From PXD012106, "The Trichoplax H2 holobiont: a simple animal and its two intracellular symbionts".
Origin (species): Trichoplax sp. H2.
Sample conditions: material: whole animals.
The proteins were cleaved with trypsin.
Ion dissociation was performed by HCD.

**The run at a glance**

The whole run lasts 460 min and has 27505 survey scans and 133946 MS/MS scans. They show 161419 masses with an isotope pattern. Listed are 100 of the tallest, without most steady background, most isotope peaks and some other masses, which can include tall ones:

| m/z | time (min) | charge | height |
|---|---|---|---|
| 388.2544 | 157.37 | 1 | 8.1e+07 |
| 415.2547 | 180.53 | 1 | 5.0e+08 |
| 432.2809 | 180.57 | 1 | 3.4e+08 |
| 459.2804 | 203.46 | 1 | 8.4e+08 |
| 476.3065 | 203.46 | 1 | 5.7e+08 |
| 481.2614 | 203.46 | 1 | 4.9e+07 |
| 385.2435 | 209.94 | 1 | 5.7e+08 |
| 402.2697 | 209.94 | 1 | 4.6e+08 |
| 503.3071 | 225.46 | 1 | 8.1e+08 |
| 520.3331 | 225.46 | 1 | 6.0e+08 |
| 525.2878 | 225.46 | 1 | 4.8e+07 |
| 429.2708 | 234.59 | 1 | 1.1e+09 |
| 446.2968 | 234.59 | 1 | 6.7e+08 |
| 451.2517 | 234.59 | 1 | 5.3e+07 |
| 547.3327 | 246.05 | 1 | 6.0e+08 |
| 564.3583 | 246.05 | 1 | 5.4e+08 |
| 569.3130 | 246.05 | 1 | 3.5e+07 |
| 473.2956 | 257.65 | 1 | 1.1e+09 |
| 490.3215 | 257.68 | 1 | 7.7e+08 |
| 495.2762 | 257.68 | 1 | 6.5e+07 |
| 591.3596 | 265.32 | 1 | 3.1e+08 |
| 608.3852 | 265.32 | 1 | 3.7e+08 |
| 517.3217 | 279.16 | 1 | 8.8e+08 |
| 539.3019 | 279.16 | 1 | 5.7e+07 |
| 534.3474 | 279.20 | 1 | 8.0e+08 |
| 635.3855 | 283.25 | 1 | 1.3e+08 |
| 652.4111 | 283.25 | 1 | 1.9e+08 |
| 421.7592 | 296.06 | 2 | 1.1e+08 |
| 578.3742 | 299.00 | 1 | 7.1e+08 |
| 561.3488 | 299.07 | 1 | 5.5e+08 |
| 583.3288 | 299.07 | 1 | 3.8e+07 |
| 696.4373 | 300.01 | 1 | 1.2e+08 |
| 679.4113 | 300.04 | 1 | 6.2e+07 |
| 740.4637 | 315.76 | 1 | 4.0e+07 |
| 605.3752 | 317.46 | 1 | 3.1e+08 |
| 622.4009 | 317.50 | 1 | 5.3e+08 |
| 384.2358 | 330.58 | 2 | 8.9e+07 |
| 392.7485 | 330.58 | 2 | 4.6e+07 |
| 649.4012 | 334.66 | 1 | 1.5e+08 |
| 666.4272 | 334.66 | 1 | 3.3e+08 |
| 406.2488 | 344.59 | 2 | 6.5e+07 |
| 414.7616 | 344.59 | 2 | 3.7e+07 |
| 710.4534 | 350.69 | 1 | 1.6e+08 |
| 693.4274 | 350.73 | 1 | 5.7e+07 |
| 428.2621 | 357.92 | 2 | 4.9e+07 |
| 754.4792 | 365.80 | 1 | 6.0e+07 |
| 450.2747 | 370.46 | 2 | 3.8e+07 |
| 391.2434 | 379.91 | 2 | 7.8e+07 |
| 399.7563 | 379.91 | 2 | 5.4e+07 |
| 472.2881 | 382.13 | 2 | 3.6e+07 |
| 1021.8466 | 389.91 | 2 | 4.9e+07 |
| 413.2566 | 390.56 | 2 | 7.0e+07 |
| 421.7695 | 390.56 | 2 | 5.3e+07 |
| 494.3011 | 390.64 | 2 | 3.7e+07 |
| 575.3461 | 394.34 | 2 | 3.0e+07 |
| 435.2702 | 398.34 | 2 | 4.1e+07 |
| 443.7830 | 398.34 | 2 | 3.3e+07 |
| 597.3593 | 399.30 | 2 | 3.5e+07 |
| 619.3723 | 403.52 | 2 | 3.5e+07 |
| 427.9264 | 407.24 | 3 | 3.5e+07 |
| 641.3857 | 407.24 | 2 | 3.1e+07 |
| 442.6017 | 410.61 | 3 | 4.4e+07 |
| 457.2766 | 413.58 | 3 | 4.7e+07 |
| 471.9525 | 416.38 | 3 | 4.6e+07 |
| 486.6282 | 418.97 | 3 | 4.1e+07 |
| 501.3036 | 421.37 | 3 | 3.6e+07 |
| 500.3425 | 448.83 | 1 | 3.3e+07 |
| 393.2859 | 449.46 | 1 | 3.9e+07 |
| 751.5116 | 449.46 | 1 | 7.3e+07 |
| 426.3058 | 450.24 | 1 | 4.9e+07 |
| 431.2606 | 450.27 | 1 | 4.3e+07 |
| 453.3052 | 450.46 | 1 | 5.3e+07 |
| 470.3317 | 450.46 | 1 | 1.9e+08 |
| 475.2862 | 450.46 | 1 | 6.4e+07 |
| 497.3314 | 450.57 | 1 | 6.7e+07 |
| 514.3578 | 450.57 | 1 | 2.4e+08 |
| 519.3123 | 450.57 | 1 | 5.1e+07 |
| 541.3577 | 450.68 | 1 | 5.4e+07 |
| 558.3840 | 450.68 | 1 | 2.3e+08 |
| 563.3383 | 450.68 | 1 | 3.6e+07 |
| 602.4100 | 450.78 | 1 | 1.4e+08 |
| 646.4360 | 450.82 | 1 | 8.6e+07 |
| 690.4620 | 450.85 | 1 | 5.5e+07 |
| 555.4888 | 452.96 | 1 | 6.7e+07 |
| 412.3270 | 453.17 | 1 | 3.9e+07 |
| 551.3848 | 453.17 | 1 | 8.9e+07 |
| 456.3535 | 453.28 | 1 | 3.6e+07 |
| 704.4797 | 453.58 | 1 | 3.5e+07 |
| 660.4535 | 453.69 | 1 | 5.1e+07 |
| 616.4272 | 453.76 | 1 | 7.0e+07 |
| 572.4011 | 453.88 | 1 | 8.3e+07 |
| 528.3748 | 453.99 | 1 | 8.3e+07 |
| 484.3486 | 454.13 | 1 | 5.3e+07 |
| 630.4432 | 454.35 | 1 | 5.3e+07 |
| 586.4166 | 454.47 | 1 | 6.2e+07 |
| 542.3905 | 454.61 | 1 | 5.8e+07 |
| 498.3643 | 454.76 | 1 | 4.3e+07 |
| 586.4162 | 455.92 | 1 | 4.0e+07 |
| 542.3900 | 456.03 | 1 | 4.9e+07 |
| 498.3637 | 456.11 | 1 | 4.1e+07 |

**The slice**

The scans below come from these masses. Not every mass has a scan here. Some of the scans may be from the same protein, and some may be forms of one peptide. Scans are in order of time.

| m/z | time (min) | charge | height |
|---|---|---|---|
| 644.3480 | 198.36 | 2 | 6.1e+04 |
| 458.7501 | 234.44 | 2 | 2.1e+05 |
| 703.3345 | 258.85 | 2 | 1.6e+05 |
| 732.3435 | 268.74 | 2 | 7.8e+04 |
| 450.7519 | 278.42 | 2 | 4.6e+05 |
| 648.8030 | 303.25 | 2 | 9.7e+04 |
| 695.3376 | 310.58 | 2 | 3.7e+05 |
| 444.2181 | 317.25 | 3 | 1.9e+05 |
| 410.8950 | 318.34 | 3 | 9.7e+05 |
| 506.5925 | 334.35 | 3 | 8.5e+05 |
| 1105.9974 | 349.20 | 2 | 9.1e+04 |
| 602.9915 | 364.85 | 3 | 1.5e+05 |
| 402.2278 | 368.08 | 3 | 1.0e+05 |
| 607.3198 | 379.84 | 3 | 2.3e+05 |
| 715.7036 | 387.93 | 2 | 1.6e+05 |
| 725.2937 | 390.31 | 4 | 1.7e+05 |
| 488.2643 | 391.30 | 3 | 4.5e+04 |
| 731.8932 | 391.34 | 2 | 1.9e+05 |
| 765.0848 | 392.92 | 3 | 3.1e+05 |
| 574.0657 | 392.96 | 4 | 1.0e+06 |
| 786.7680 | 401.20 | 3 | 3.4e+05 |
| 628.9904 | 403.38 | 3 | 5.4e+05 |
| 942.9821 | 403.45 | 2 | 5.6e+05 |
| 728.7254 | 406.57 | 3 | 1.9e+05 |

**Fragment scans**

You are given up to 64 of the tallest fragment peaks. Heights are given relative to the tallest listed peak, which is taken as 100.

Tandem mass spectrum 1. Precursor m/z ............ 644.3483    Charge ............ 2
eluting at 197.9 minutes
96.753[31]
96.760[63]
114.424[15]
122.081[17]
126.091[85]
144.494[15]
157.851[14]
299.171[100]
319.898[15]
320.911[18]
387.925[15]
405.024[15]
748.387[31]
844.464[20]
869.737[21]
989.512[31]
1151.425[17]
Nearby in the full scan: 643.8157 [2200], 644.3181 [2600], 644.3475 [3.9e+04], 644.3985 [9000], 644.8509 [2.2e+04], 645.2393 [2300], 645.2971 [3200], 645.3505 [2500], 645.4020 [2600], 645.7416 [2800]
Peaks accounted for: 989.512 y9 | 299.171 b3
Possible sequences: {"IGQDTDTLVVAR": "60%", "something unlisted": "40%"}

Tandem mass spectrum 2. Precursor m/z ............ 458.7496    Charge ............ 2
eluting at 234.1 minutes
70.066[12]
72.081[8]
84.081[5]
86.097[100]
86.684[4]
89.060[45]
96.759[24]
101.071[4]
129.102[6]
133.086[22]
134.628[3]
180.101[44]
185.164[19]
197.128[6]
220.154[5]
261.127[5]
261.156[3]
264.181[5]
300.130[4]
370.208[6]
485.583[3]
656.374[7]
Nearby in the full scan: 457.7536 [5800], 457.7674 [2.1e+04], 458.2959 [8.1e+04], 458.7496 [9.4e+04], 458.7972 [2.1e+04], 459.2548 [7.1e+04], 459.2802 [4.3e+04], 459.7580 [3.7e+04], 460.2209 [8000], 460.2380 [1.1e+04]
Peaks accounted for: 261.156 y2 | 656.374 y6 | 261.127 b2 | 129.102 y1-H2O | 197.128 b2-CH4SO | 70.066 imm. P | 84.081 imm. K-NH3 | 86.097 imm. L/I | 101.071 imm. Q
Possible sequences: {"IM(ox)GPQLNK": "90%"}

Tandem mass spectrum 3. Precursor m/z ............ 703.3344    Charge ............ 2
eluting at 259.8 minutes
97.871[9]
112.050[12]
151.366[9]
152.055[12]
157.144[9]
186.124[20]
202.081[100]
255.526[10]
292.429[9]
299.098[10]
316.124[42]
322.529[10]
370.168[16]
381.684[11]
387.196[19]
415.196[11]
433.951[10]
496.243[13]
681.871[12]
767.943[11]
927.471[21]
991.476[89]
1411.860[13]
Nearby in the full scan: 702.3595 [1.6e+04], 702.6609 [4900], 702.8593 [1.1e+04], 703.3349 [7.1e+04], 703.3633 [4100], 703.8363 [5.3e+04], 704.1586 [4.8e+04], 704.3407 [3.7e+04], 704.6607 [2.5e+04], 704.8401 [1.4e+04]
Peaks accounted for: 991.476 y9 | 496.243 y9++ | 202.081 b2 | 316.124 b3 | 415.196 b4 | 927.471 y9-CH4SO | 299.098 b3-NH3 | 387.196 a4
Possible sequences: {"SNNVPSM(ox)DVDALK": "90%"}

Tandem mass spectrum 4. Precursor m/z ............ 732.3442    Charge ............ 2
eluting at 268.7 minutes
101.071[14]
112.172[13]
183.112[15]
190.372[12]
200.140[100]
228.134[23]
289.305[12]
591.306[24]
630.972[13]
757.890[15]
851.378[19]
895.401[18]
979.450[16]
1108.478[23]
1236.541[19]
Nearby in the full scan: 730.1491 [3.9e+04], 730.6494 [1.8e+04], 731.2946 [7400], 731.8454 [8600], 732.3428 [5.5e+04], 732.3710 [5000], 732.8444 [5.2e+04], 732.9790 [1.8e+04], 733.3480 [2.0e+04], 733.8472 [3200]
Peaks accounted for: 591.306 y6 | 851.378 y8 | 979.450 y9 | 1108.478 y10 | 1236.541 y11 | 228.134 b2 | 200.140 a2 | 101.071 imm. Q
Possible sequences: {"NLQEQMESGSNVK": "90%"}

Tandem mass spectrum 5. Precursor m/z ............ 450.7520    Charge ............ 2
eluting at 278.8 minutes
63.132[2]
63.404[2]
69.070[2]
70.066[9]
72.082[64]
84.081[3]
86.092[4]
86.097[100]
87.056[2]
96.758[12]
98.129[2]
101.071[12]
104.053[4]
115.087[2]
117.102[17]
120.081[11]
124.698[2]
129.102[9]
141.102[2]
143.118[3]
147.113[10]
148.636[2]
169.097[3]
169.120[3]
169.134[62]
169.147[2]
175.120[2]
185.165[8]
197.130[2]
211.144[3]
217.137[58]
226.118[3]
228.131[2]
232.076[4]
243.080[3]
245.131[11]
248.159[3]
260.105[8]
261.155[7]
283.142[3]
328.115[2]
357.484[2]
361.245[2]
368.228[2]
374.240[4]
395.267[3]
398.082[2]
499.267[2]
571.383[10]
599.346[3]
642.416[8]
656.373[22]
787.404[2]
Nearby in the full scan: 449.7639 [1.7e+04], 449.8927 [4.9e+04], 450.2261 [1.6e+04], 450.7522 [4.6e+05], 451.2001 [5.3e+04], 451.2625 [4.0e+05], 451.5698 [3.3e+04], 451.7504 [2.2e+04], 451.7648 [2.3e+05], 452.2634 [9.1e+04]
Relative to scan 2, this peptide measures about 16.00 Da lighter. The peaks in common include that scan's y2 and y6. Shifted by that mass: that scan's b2 to 245.131.
Peaks accounted for: 147.113 y1 | 261.155 y2 | 374.240 y3 | 599.346 y5 | 656.373 y6 | 787.404 y7 | 245.131 b2 | 129.102 y1-H2O | 217.137 a2 | 226.118 internal PQ | 283.142 internal GPQ | 70.066 imm. P | 84.081 imm. K-NH3 | 86.097 imm. L/I | 87.056 imm. N | 101.071 imm. Q | 104.053 imm. M
Possible sequences: {"IMGPQLNK": "99%"}

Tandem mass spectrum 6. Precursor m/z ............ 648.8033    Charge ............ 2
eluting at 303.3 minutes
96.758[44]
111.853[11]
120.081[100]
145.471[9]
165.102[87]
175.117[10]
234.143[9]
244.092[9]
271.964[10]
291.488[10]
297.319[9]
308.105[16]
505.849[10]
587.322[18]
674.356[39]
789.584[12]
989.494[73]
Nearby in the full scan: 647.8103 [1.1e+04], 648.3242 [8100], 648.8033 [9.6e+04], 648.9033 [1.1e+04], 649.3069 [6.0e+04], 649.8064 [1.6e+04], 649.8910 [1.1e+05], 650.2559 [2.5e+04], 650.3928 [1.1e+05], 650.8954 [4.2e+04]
Peaks accounted for: 175.117 y1 | 587.322 y5 | 674.356 y6 | 989.494 y9 | 308.105 b2 | 120.081 imm. F
Possible sequences: {"FC(cam)SDLSANLNR": "90%"}

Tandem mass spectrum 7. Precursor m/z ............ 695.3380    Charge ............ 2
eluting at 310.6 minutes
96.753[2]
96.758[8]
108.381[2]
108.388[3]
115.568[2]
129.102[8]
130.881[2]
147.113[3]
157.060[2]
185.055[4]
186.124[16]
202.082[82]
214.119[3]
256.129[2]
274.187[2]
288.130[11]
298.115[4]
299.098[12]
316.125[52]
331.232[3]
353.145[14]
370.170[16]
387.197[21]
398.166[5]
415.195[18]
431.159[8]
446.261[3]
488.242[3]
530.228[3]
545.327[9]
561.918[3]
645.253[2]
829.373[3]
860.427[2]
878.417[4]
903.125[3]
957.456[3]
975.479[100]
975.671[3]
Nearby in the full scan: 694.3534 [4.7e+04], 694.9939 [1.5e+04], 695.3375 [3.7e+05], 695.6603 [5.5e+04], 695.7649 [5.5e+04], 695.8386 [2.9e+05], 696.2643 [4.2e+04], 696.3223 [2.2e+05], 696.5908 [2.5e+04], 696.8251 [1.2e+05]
Compared with scan 3, this peptide measures about 15.99 Da lighter. Shared peaks include that scan's b2, b3 and b4. Moved by the same mass, divided by the ion's charge: that scan's y9 to 975.479, y9++ to 488.242.
Peaks accounted for: 147.113 y1 | 331.232 y3 | 446.261 y4 | 545.327 y5 | 878.417 y8 | 975.479 y9 | 488.242 y9++ | 202.082 b2 | 316.125 b3 | 415.195 b4 | 129.102 y1-H2O | 387.197 y7-H2O++ | 860.427 y8-H2O | 957.456 y9-H2O | 185.055 b2-NH3 | 298.115 b3-H2O | 299.098 b3-NH3 | 398.166 b4-NH3 | 288.130 a3 | 186.124 internal NV-CO | 214.119 internal NV | 431.159 internal PSMD | 530.228 internal PSMDV | 645.253 internal PSMDVD
Possible sequences: {"SNNVPSMDVDALK": "99%"}

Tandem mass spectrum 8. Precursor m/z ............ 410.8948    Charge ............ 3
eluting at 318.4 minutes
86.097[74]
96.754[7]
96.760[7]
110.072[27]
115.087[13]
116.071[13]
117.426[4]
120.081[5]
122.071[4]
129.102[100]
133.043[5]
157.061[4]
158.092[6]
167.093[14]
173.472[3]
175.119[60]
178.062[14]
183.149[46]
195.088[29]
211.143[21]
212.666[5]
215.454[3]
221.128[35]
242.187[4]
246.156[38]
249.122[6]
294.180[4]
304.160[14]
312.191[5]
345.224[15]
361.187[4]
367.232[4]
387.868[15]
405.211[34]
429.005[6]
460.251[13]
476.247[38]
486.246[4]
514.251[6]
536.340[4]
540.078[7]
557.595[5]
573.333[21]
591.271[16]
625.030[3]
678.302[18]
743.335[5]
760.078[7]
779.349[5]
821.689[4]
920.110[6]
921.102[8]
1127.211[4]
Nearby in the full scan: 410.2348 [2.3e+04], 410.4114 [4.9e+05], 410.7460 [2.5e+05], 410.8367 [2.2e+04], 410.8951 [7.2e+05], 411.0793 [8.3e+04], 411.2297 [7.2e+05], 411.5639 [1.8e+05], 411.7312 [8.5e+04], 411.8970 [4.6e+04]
Peaks accounted for: 175.119 y1 | 304.160 y2 | 405.211 y3 | 476.247 y4 | 591.271 y5 | 678.302 y6 | 779.349 y7 | 242.187 b2 | 158.092 y1-NH3 | 486.246 y9-H2O++ | 536.340 b5-NH3 | 312.191 b6-NH3++ | 514.251 internal PITSD | 86.097 imm. L/I
Possible sequences: {"LKPITSDATER": "98%"}

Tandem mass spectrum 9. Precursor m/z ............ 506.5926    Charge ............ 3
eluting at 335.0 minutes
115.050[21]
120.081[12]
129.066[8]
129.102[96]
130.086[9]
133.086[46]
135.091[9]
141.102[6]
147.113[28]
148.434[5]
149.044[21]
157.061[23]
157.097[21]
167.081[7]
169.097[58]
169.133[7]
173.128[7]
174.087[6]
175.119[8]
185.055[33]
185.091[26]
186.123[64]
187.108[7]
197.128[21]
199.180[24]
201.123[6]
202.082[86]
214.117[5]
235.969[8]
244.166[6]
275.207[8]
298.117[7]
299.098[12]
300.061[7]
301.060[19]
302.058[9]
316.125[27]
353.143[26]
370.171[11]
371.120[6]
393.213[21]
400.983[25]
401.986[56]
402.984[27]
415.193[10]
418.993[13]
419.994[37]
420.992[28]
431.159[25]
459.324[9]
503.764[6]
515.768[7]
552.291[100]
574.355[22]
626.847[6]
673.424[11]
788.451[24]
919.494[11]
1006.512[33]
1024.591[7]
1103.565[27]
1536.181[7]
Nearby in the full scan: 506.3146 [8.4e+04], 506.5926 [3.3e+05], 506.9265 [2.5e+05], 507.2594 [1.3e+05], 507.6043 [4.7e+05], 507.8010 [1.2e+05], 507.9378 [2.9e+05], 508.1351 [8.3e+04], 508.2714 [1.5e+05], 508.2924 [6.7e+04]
Against scan 7, this peptide measures about 128.09 Da heavier. Shared peaks include that scan's b2, b3, b4 and y1. Shifted by that mass: scan 7's y3 to 459.324 (y4 here), y4 to 574.355 (y5 here), y5 to 673.424 (y6 here), y8 to 1006.512 (y9 here), y9 to 1103.565 (y10 here).
Peaks accounted for: 147.113 y1 | 275.207 y2 | 459.324 y4 | 574.355 y5 | 673.424 y6 | 788.451 y7 | 919.494 y8 | 1006.512 y9 | 503.764 y9++ | 1103.565 y10 | 552.291 y10++ | 202.082 b2 | 316.125 b3 | 415.193 b4 | 129.102 y1-H2O | 130.086 y1-NH3 | 185.055 b2-NH3 | 298.117 b3-H2O | 299.098 b3-NH3 | 174.087 a2 | 431.159 internal PSMD
Possible sequences: {"SNNVPSMDVDALKK": "99%"}

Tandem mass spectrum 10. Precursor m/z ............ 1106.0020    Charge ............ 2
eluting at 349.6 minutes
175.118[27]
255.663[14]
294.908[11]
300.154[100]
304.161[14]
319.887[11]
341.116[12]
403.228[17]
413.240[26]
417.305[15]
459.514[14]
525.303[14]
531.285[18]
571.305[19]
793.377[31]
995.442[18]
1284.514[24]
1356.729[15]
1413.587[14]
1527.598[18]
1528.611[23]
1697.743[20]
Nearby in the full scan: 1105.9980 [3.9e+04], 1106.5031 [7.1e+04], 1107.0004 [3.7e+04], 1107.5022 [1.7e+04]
Peaks accounted for: 175.118 y1 | 304.161 y2 | 403.228 y3 | 531.285 y4 | 793.377 y6 | 995.442 y8 | 1284.514 y10 | 1527.598 y12 | 300.154 b3 | 413.240 b4 | 571.305 b6 | 1528.611 y12 M+1
Possible sequences: {"DAIITGLNEC(cam)ESDFDQVER": "99%"}

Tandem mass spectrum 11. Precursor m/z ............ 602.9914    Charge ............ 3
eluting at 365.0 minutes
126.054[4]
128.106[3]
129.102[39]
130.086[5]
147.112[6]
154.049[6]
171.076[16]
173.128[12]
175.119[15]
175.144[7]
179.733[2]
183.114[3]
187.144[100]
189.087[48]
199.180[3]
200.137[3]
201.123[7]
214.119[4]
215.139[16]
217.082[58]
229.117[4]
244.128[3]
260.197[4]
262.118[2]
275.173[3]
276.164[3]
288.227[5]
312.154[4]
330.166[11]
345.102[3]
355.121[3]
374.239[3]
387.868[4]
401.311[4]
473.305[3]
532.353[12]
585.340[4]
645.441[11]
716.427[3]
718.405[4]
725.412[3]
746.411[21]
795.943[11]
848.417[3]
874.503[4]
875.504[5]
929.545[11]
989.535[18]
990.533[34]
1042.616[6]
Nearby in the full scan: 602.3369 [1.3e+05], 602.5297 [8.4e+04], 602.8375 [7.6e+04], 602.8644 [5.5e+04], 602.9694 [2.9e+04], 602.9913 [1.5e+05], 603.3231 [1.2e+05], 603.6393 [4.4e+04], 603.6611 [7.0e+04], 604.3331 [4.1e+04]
Peaks accounted for: 147.112 y1 | 260.197 y2 | 374.239 y3 | 473.305 y4 | 716.427 y6 | 929.545 y8 | 1042.616 y9 | 746.411 y14++ | 795.943 y15++ | 217.082 b2 | 129.102 y1-H2O | 130.086 y1-NH3 | 189.087 a2 | 214.119 internal VGG | 262.118 internal GGF
Possible sequences: {"SEVGGFSTINVDKVNIK": "99%"}

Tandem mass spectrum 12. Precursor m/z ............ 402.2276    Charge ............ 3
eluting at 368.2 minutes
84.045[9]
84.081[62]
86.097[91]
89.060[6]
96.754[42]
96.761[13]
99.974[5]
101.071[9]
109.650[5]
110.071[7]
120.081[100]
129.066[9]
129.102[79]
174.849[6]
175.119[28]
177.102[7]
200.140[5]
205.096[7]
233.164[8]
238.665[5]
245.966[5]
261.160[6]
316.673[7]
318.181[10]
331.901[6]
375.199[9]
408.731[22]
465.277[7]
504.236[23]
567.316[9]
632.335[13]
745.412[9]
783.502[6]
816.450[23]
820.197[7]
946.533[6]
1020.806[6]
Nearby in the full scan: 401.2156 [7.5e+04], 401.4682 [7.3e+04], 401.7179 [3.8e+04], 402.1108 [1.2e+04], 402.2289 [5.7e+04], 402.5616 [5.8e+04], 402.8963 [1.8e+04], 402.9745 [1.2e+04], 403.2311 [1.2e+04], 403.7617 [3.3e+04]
Peaks accounted for: 175.119 y1 | 375.199 y3 | 504.236 y4 | 632.335 y5 | 316.673 y5++ | 745.412 y6 | 816.450 y7 | 408.731 y7++ | 465.277 y8++ | 567.316 y10++ | 129.066 b2 | 101.071 a2 | 177.102 internal GF-CO | 205.096 internal GF | 233.164 internal FL-CO | 261.160 internal FL | 318.181 internal GFL | 84.045 imm. E-H2O | 84.081 imm. K-NH3 | 86.097 imm. L/I | 120.081 imm. F
Possible sequences: {"AGFLALKEAER": "99%"}

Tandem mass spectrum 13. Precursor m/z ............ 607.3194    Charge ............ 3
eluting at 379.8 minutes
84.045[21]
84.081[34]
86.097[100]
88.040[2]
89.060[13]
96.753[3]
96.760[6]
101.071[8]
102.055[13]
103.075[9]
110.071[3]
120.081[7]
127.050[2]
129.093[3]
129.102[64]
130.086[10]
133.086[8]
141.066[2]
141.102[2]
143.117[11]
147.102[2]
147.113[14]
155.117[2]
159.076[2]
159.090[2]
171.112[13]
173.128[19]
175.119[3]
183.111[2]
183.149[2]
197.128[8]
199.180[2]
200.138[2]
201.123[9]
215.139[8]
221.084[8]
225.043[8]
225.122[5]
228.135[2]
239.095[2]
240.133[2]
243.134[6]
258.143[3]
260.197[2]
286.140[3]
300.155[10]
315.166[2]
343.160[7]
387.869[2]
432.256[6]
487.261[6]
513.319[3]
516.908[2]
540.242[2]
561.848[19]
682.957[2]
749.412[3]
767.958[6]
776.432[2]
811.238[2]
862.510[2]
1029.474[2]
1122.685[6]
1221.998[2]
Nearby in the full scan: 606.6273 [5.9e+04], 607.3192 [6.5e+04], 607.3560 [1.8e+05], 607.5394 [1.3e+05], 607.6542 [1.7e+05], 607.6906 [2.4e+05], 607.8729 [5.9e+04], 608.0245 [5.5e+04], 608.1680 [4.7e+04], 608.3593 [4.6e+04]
Peaks accounted for: 147.113 y1 | 260.197 y2 | 749.412 y6 | 862.510 y7 | 201.123 b2 | 258.143 b5++ | 129.102 y1-H2O | 130.086 y1-NH3 | 183.111 b2-H2O | 173.128 a2 | 315.166 internal KDA | 343.160 internal LND | 84.045 imm. E-H2O | 84.081 imm. K-NH3 | 86.097 imm. L/I | 88.040 imm. D | 101.071 imm. Q | 102.055 imm. E | 120.081 imm. F
Possible sequences: {"SLKDAQGEELNDLFIK": "80%", "something unlisted": "20%"}

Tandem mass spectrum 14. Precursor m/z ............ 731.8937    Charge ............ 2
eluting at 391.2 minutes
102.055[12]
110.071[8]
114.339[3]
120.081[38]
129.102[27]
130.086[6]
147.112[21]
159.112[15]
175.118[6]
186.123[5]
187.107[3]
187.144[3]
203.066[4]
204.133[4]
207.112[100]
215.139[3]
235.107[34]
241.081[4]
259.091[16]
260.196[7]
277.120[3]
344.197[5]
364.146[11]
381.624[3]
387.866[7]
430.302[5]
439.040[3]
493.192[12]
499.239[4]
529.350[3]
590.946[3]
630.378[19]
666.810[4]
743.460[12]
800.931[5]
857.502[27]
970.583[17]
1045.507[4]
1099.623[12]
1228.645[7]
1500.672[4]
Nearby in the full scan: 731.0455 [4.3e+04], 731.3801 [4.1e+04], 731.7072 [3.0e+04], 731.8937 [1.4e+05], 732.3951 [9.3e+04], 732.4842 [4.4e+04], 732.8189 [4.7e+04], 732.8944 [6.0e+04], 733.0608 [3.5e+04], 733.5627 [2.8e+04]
Peaks accounted for: 147.112 y1 | 260.196 y2 | 430.302 y4 | 630.378 y6 | 743.460 y7 | 857.502 y8 | 970.583 y9 | 1099.623 y10 | 235.107 b2 | 364.146 b3 | 493.192 b4 | 129.102 y1-H2O | 130.086 y1-NH3 | 207.112 a2 | 241.081 internal EE-H2O | 259.091 internal EE | 102.055 imm. E | 120.081 imm. F
Possible sequences: {"SFEELNLAEAVLK": "99%"}

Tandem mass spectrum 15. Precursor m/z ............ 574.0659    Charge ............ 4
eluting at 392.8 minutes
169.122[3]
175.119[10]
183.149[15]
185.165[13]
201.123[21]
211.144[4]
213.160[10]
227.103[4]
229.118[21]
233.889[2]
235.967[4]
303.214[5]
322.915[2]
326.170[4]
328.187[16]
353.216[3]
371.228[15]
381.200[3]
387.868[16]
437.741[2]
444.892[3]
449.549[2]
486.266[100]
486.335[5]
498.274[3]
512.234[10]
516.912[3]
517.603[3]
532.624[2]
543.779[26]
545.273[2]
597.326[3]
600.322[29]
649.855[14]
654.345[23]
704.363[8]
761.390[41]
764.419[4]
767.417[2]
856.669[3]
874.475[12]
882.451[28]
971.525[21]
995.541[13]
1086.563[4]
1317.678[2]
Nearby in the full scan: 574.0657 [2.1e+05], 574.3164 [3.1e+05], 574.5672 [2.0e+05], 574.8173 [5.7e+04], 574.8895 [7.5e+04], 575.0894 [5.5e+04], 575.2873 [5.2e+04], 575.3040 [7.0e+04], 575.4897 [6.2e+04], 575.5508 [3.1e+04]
Peaks accounted for: 175.119 y1 | 303.214 y2 | 704.363 y6 | 761.390 y7 | 381.200 y7++ | 874.475 y8 | 437.741 y8++ | 971.525 y9 | 486.266 y9++ | 1086.563 y10 | 543.779 y10++ | 600.322 y11++ | 649.855 y12++ | 371.228 b3 | 597.326 b5 | 654.345 b6 | 882.451 b8 | 995.541 b9 | 498.274 b9++ | 353.216 b3-H2O | 183.149 internal PL-CO | 185.165 internal LV-CO | 201.123 internal ID-CO | 211.144 internal PL | 213.160 internal LV | 227.103 internal EP | 229.118 internal ID | 326.170 internal LDP | 328.187 internal DLV | 512.234 internal PEGID
Possible sequences: {"KLEPEGIDLVLDPLGGTENKR": "99%"}

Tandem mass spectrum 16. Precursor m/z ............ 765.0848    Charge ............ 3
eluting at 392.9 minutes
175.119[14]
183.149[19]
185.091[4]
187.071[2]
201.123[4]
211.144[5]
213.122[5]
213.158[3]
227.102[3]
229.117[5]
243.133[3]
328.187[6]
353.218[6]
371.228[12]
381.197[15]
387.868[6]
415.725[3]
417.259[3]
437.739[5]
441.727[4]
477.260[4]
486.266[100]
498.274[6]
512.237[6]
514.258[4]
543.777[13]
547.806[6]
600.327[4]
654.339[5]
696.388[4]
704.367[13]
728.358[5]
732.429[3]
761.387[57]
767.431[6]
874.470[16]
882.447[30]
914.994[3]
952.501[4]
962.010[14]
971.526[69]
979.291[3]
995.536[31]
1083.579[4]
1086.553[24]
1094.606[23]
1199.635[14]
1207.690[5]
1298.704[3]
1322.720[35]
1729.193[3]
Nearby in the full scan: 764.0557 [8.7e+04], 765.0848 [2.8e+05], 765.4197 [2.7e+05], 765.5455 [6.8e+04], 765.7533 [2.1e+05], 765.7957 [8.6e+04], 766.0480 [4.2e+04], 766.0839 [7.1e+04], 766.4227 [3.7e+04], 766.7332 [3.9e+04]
Same neutral mass as scan 15, at another charge and at about the same time. Recurring here: scan 15's y7++, y8, y8++, y9, y9++, y10, y10++ and y11++.
Peaks accounted for: 175.119 y1 | 417.259 y3 | 704.367 y6 | 761.387 y7 | 381.197 y7++ | 874.470 y8 | 437.739 y8++ | 971.526 y9 | 486.266 y9++ | 1086.553 y10 | 543.777 y10++ | 1199.635 y11 | 600.327 y11++ | 1298.704 y12 | 962.010 y18++ | 371.228 b3 | 654.339 b6 | 767.431 b7 | 882.447 b8 | 441.727 b8++ | 995.536 b9 | 498.274 b9++ | 1094.606 b10 | 547.806 b10++ | 1207.690 b11 | 1322.720 b12 | 477.260 y9-H2O++ | 353.218 b3-H2O | 183.149 internal PL-CO | 187.071 internal EG | 201.123 internal ID-CO | 211.144 internal PL | 213.158 internal LV | 227.102 internal EP | 229.117 internal ID | 243.133 internal LE | 328.187 internal DLV | 512.237 internal PEGID
Possible sequences: {"KLEPEGIDLVLDPLGGTENKR": "99%"}

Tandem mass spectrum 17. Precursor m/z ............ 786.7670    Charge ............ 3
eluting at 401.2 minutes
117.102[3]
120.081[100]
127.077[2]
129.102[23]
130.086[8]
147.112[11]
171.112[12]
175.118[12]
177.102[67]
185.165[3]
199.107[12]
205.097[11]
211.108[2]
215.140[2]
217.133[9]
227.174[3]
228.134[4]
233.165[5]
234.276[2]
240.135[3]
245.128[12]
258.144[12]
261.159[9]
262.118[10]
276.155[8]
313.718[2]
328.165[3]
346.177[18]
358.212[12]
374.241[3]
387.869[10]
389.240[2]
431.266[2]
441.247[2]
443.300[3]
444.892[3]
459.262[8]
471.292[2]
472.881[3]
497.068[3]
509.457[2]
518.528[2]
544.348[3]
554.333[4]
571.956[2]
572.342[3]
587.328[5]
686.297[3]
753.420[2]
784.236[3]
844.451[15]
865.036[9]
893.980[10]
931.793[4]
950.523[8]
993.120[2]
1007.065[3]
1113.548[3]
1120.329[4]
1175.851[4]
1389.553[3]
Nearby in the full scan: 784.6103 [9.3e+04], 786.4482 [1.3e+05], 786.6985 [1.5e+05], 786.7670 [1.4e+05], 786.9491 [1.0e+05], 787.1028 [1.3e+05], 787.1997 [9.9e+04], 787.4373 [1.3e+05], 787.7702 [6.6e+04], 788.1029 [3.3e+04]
Peaks accounted for: 147.112 y1 | 276.155 y2 | 389.240 y3 | 587.328 y10++ | 844.451 y15++ | 893.980 y16++ | 950.523 y17++ | 1007.065 y18++ | 199.107 b2 | 346.177 b3 | 459.262 b4 | 572.342 b5 | 129.102 y1-H2O | 130.086 y1-NH3 | 258.144 y2-H2O | 328.165 b3-H2O | 441.247 b4-H2O | 554.333 b5-H2O | 171.112 a2 | 431.266 a4 | 544.348 a5 | 215.140 internal TI | 217.133 internal PF-CO | 227.174 internal LL | 233.165 internal FL-CO | 245.128 internal PF | 261.159 internal FL | 358.212 internal PFL | 374.241 internal FLL | 120.081 imm. F
Possible sequences: {"TPFLLVGTQIDLRDDLATIEK": "90%"}

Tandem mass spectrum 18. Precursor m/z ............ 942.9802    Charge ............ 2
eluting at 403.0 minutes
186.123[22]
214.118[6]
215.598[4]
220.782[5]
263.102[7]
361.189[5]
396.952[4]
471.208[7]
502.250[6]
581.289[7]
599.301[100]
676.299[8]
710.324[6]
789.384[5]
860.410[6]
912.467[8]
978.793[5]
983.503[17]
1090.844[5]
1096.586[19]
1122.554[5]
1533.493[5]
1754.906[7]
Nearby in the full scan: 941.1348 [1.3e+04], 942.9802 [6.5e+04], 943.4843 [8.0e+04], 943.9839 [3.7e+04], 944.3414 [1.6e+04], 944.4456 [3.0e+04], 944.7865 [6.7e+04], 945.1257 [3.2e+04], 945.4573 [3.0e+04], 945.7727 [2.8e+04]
Peaks accounted for: 502.250 y4 | 599.301 y5 | 912.467 y8 | 983.503 y9 | 1096.586 y10 | 214.118 b2 | 361.189 b3 | 676.299 b6 | 789.384 b7 | 581.289 y5-H2O | 710.324 y6-H2O | 186.123 a2 | 263.102 internal FD
Possible sequences: {"NVFDEAILAALEPPEEK": "99%"}

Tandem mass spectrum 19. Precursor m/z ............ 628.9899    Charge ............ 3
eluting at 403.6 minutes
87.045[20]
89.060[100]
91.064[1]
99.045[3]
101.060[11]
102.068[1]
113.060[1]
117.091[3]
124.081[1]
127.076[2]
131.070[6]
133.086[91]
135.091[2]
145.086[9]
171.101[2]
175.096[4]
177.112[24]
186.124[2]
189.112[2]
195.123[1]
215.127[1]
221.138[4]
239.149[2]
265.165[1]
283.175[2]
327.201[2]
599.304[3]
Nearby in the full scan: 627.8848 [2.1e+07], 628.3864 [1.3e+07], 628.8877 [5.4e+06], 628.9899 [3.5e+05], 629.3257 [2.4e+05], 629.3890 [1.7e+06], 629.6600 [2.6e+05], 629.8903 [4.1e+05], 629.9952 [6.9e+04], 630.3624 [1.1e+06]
Peaks accounted for: 599.304 y5 | 186.124 a2
Possible sequences: {"NVFDEAILAALEPPEEK": "60%", "something unlisted": "40%"}

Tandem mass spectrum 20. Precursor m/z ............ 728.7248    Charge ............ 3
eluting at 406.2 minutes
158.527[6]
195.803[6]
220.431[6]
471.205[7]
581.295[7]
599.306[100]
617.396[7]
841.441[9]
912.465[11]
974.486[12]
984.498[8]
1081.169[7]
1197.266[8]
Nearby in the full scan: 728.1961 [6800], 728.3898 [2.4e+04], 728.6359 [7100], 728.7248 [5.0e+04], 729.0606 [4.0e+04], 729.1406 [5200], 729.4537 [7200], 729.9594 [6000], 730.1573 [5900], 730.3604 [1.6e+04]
Peaks accounted for: 599.306 y5 | 841.441 y7 | 912.465 y8 | 974.486 b9 | 581.295 y5-H2O
Possible sequences: {"GLKNVFDEAILAALEPPEEK via the M+1 peak": "60%", "something unlisted": "40%"}

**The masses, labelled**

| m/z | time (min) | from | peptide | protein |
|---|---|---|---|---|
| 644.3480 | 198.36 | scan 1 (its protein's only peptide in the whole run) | IGQDTDTLVVAR (uncertain) | 26S proteasome non-ATPase regulatory subunit 8 (B3SAL4), if the peptide is right (rests on one peptide) |
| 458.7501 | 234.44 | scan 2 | IM(ox)GPQLNK | Large ribosomal subunit protein uL1 (B3RRK5) |
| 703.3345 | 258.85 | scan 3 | SNNVPSM(ox)DVDALK | Large ribosomal subunit protein uL1 (B3RRK5) |
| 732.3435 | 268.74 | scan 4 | NLQEQMESGSNVK | W2 domain-containing protein (B3RQ61) |
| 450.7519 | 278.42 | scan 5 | IMGPQLNK | Large ribosomal subunit protein uL1 (B3RRK5) |
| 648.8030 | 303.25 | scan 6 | FC(cam)SDLSANLNR | Protein transport protein Sec24C (B3S4Q3) |
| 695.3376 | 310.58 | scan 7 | SNNVPSMDVDALK | Large ribosomal subunit protein uL1 (B3RRK5) |
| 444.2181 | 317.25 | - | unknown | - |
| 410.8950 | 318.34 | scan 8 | LKPITSDATER | Cdc42hs complexed with A peptide derived from P-21 activated kinase (B3S037) |
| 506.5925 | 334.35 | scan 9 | SNNVPSMDVDALKK | Large ribosomal subunit protein uL1 (B3RRK5) |
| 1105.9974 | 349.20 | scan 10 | DAIITGLNEC(cam)ESDFDQVER | W2 domain-containing protein (B3RQ61) |
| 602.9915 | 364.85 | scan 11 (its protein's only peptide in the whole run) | SEVGGFSTINVDKVNIK | JmjC domain-containing protein (B3RZK9) (rests on one peptide) |
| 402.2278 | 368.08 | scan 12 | AGFLALKEAER | Protein transport protein Sec24C (B3S4Q3) |
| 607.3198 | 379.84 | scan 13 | SLKDAQGEELNDLFIK (uncertain) | Serine/threonine protein phosphatase 2A regulatory subunit (B3RZ35), if the peptide is right |
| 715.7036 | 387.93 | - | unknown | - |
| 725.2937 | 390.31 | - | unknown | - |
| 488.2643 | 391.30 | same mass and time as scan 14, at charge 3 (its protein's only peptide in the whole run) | SFEELNLAEAVLK | RNA helicase (B3RZN1) (rests on one peptide) |
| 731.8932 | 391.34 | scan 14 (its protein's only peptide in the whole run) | SFEELNLAEAVLK | RNA helicase (B3RZN1) (rests on one peptide) |
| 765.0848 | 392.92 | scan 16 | KLEPEGIDLVLDPLGGTENKR | Enoyl reductase (ER) domain-containing protein (B3S6Q1) |
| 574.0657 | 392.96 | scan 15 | KLEPEGIDLVLDPLGGTENKR | Enoyl reductase (ER) domain-containing protein (B3S6Q1) |
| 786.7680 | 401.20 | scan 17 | TPFLLVGTQIDLRDDLATIEK | Cdc42hs complexed with A peptide derived from P-21 activated kinase (B3S037) |
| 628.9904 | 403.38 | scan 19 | NVFDEAILAALEPPEEK (uncertain) | Cdc42hs complexed with A peptide derived from P-21 activated kinase (B3S037), if the peptide is right |
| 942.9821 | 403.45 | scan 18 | NVFDEAILAALEPPEEK | Cdc42hs complexed with A peptide derived from P-21 activated kinase (B3S037) |
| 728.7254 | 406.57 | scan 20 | GLKNVFDEAILAALEPPEEK via the M+1 peak (uncertain) | Cdc42hs complexed with A peptide derived from P-21 activated kinase (B3S037), if the peptide is right |

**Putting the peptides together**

- Scans 2, 3, 5, 7 and 9: 3 peptides of Large ribosomal subunit protein uL1 (TRIADDRAFT_63100, B3RRK5, Trichoplax adhaerens). These scans cover residues 78-91 and 122-129 of its 216 residues.
- Scans 4 and 10: 2 peptides of W2 domain-containing protein (TRIADDRAFT_63688, B3RQ61, Trichoplax adhaerens). These scans cover residues 24-42 and 257-269 of its 415 residues.
- Scans 6 and 12: 2 peptides of Protein transport protein Sec24C (TRIADDRAFT_29202, B3S4Q3, Trichoplax adhaerens). These scans cover residues 537-547 and 647-657 of its 1011 residues.
- Scans 8, 17 and 18: 3 peptides of Cdc42hs complexed with A peptide derived from P-21 activated kinase (TRIADDRAFT_50431, B3S037, Trichoplax adhaerens). These scans cover residues 104-124, 130-140 and 163-179 of its 187 residues. Scans 19 and 20 may belong here too.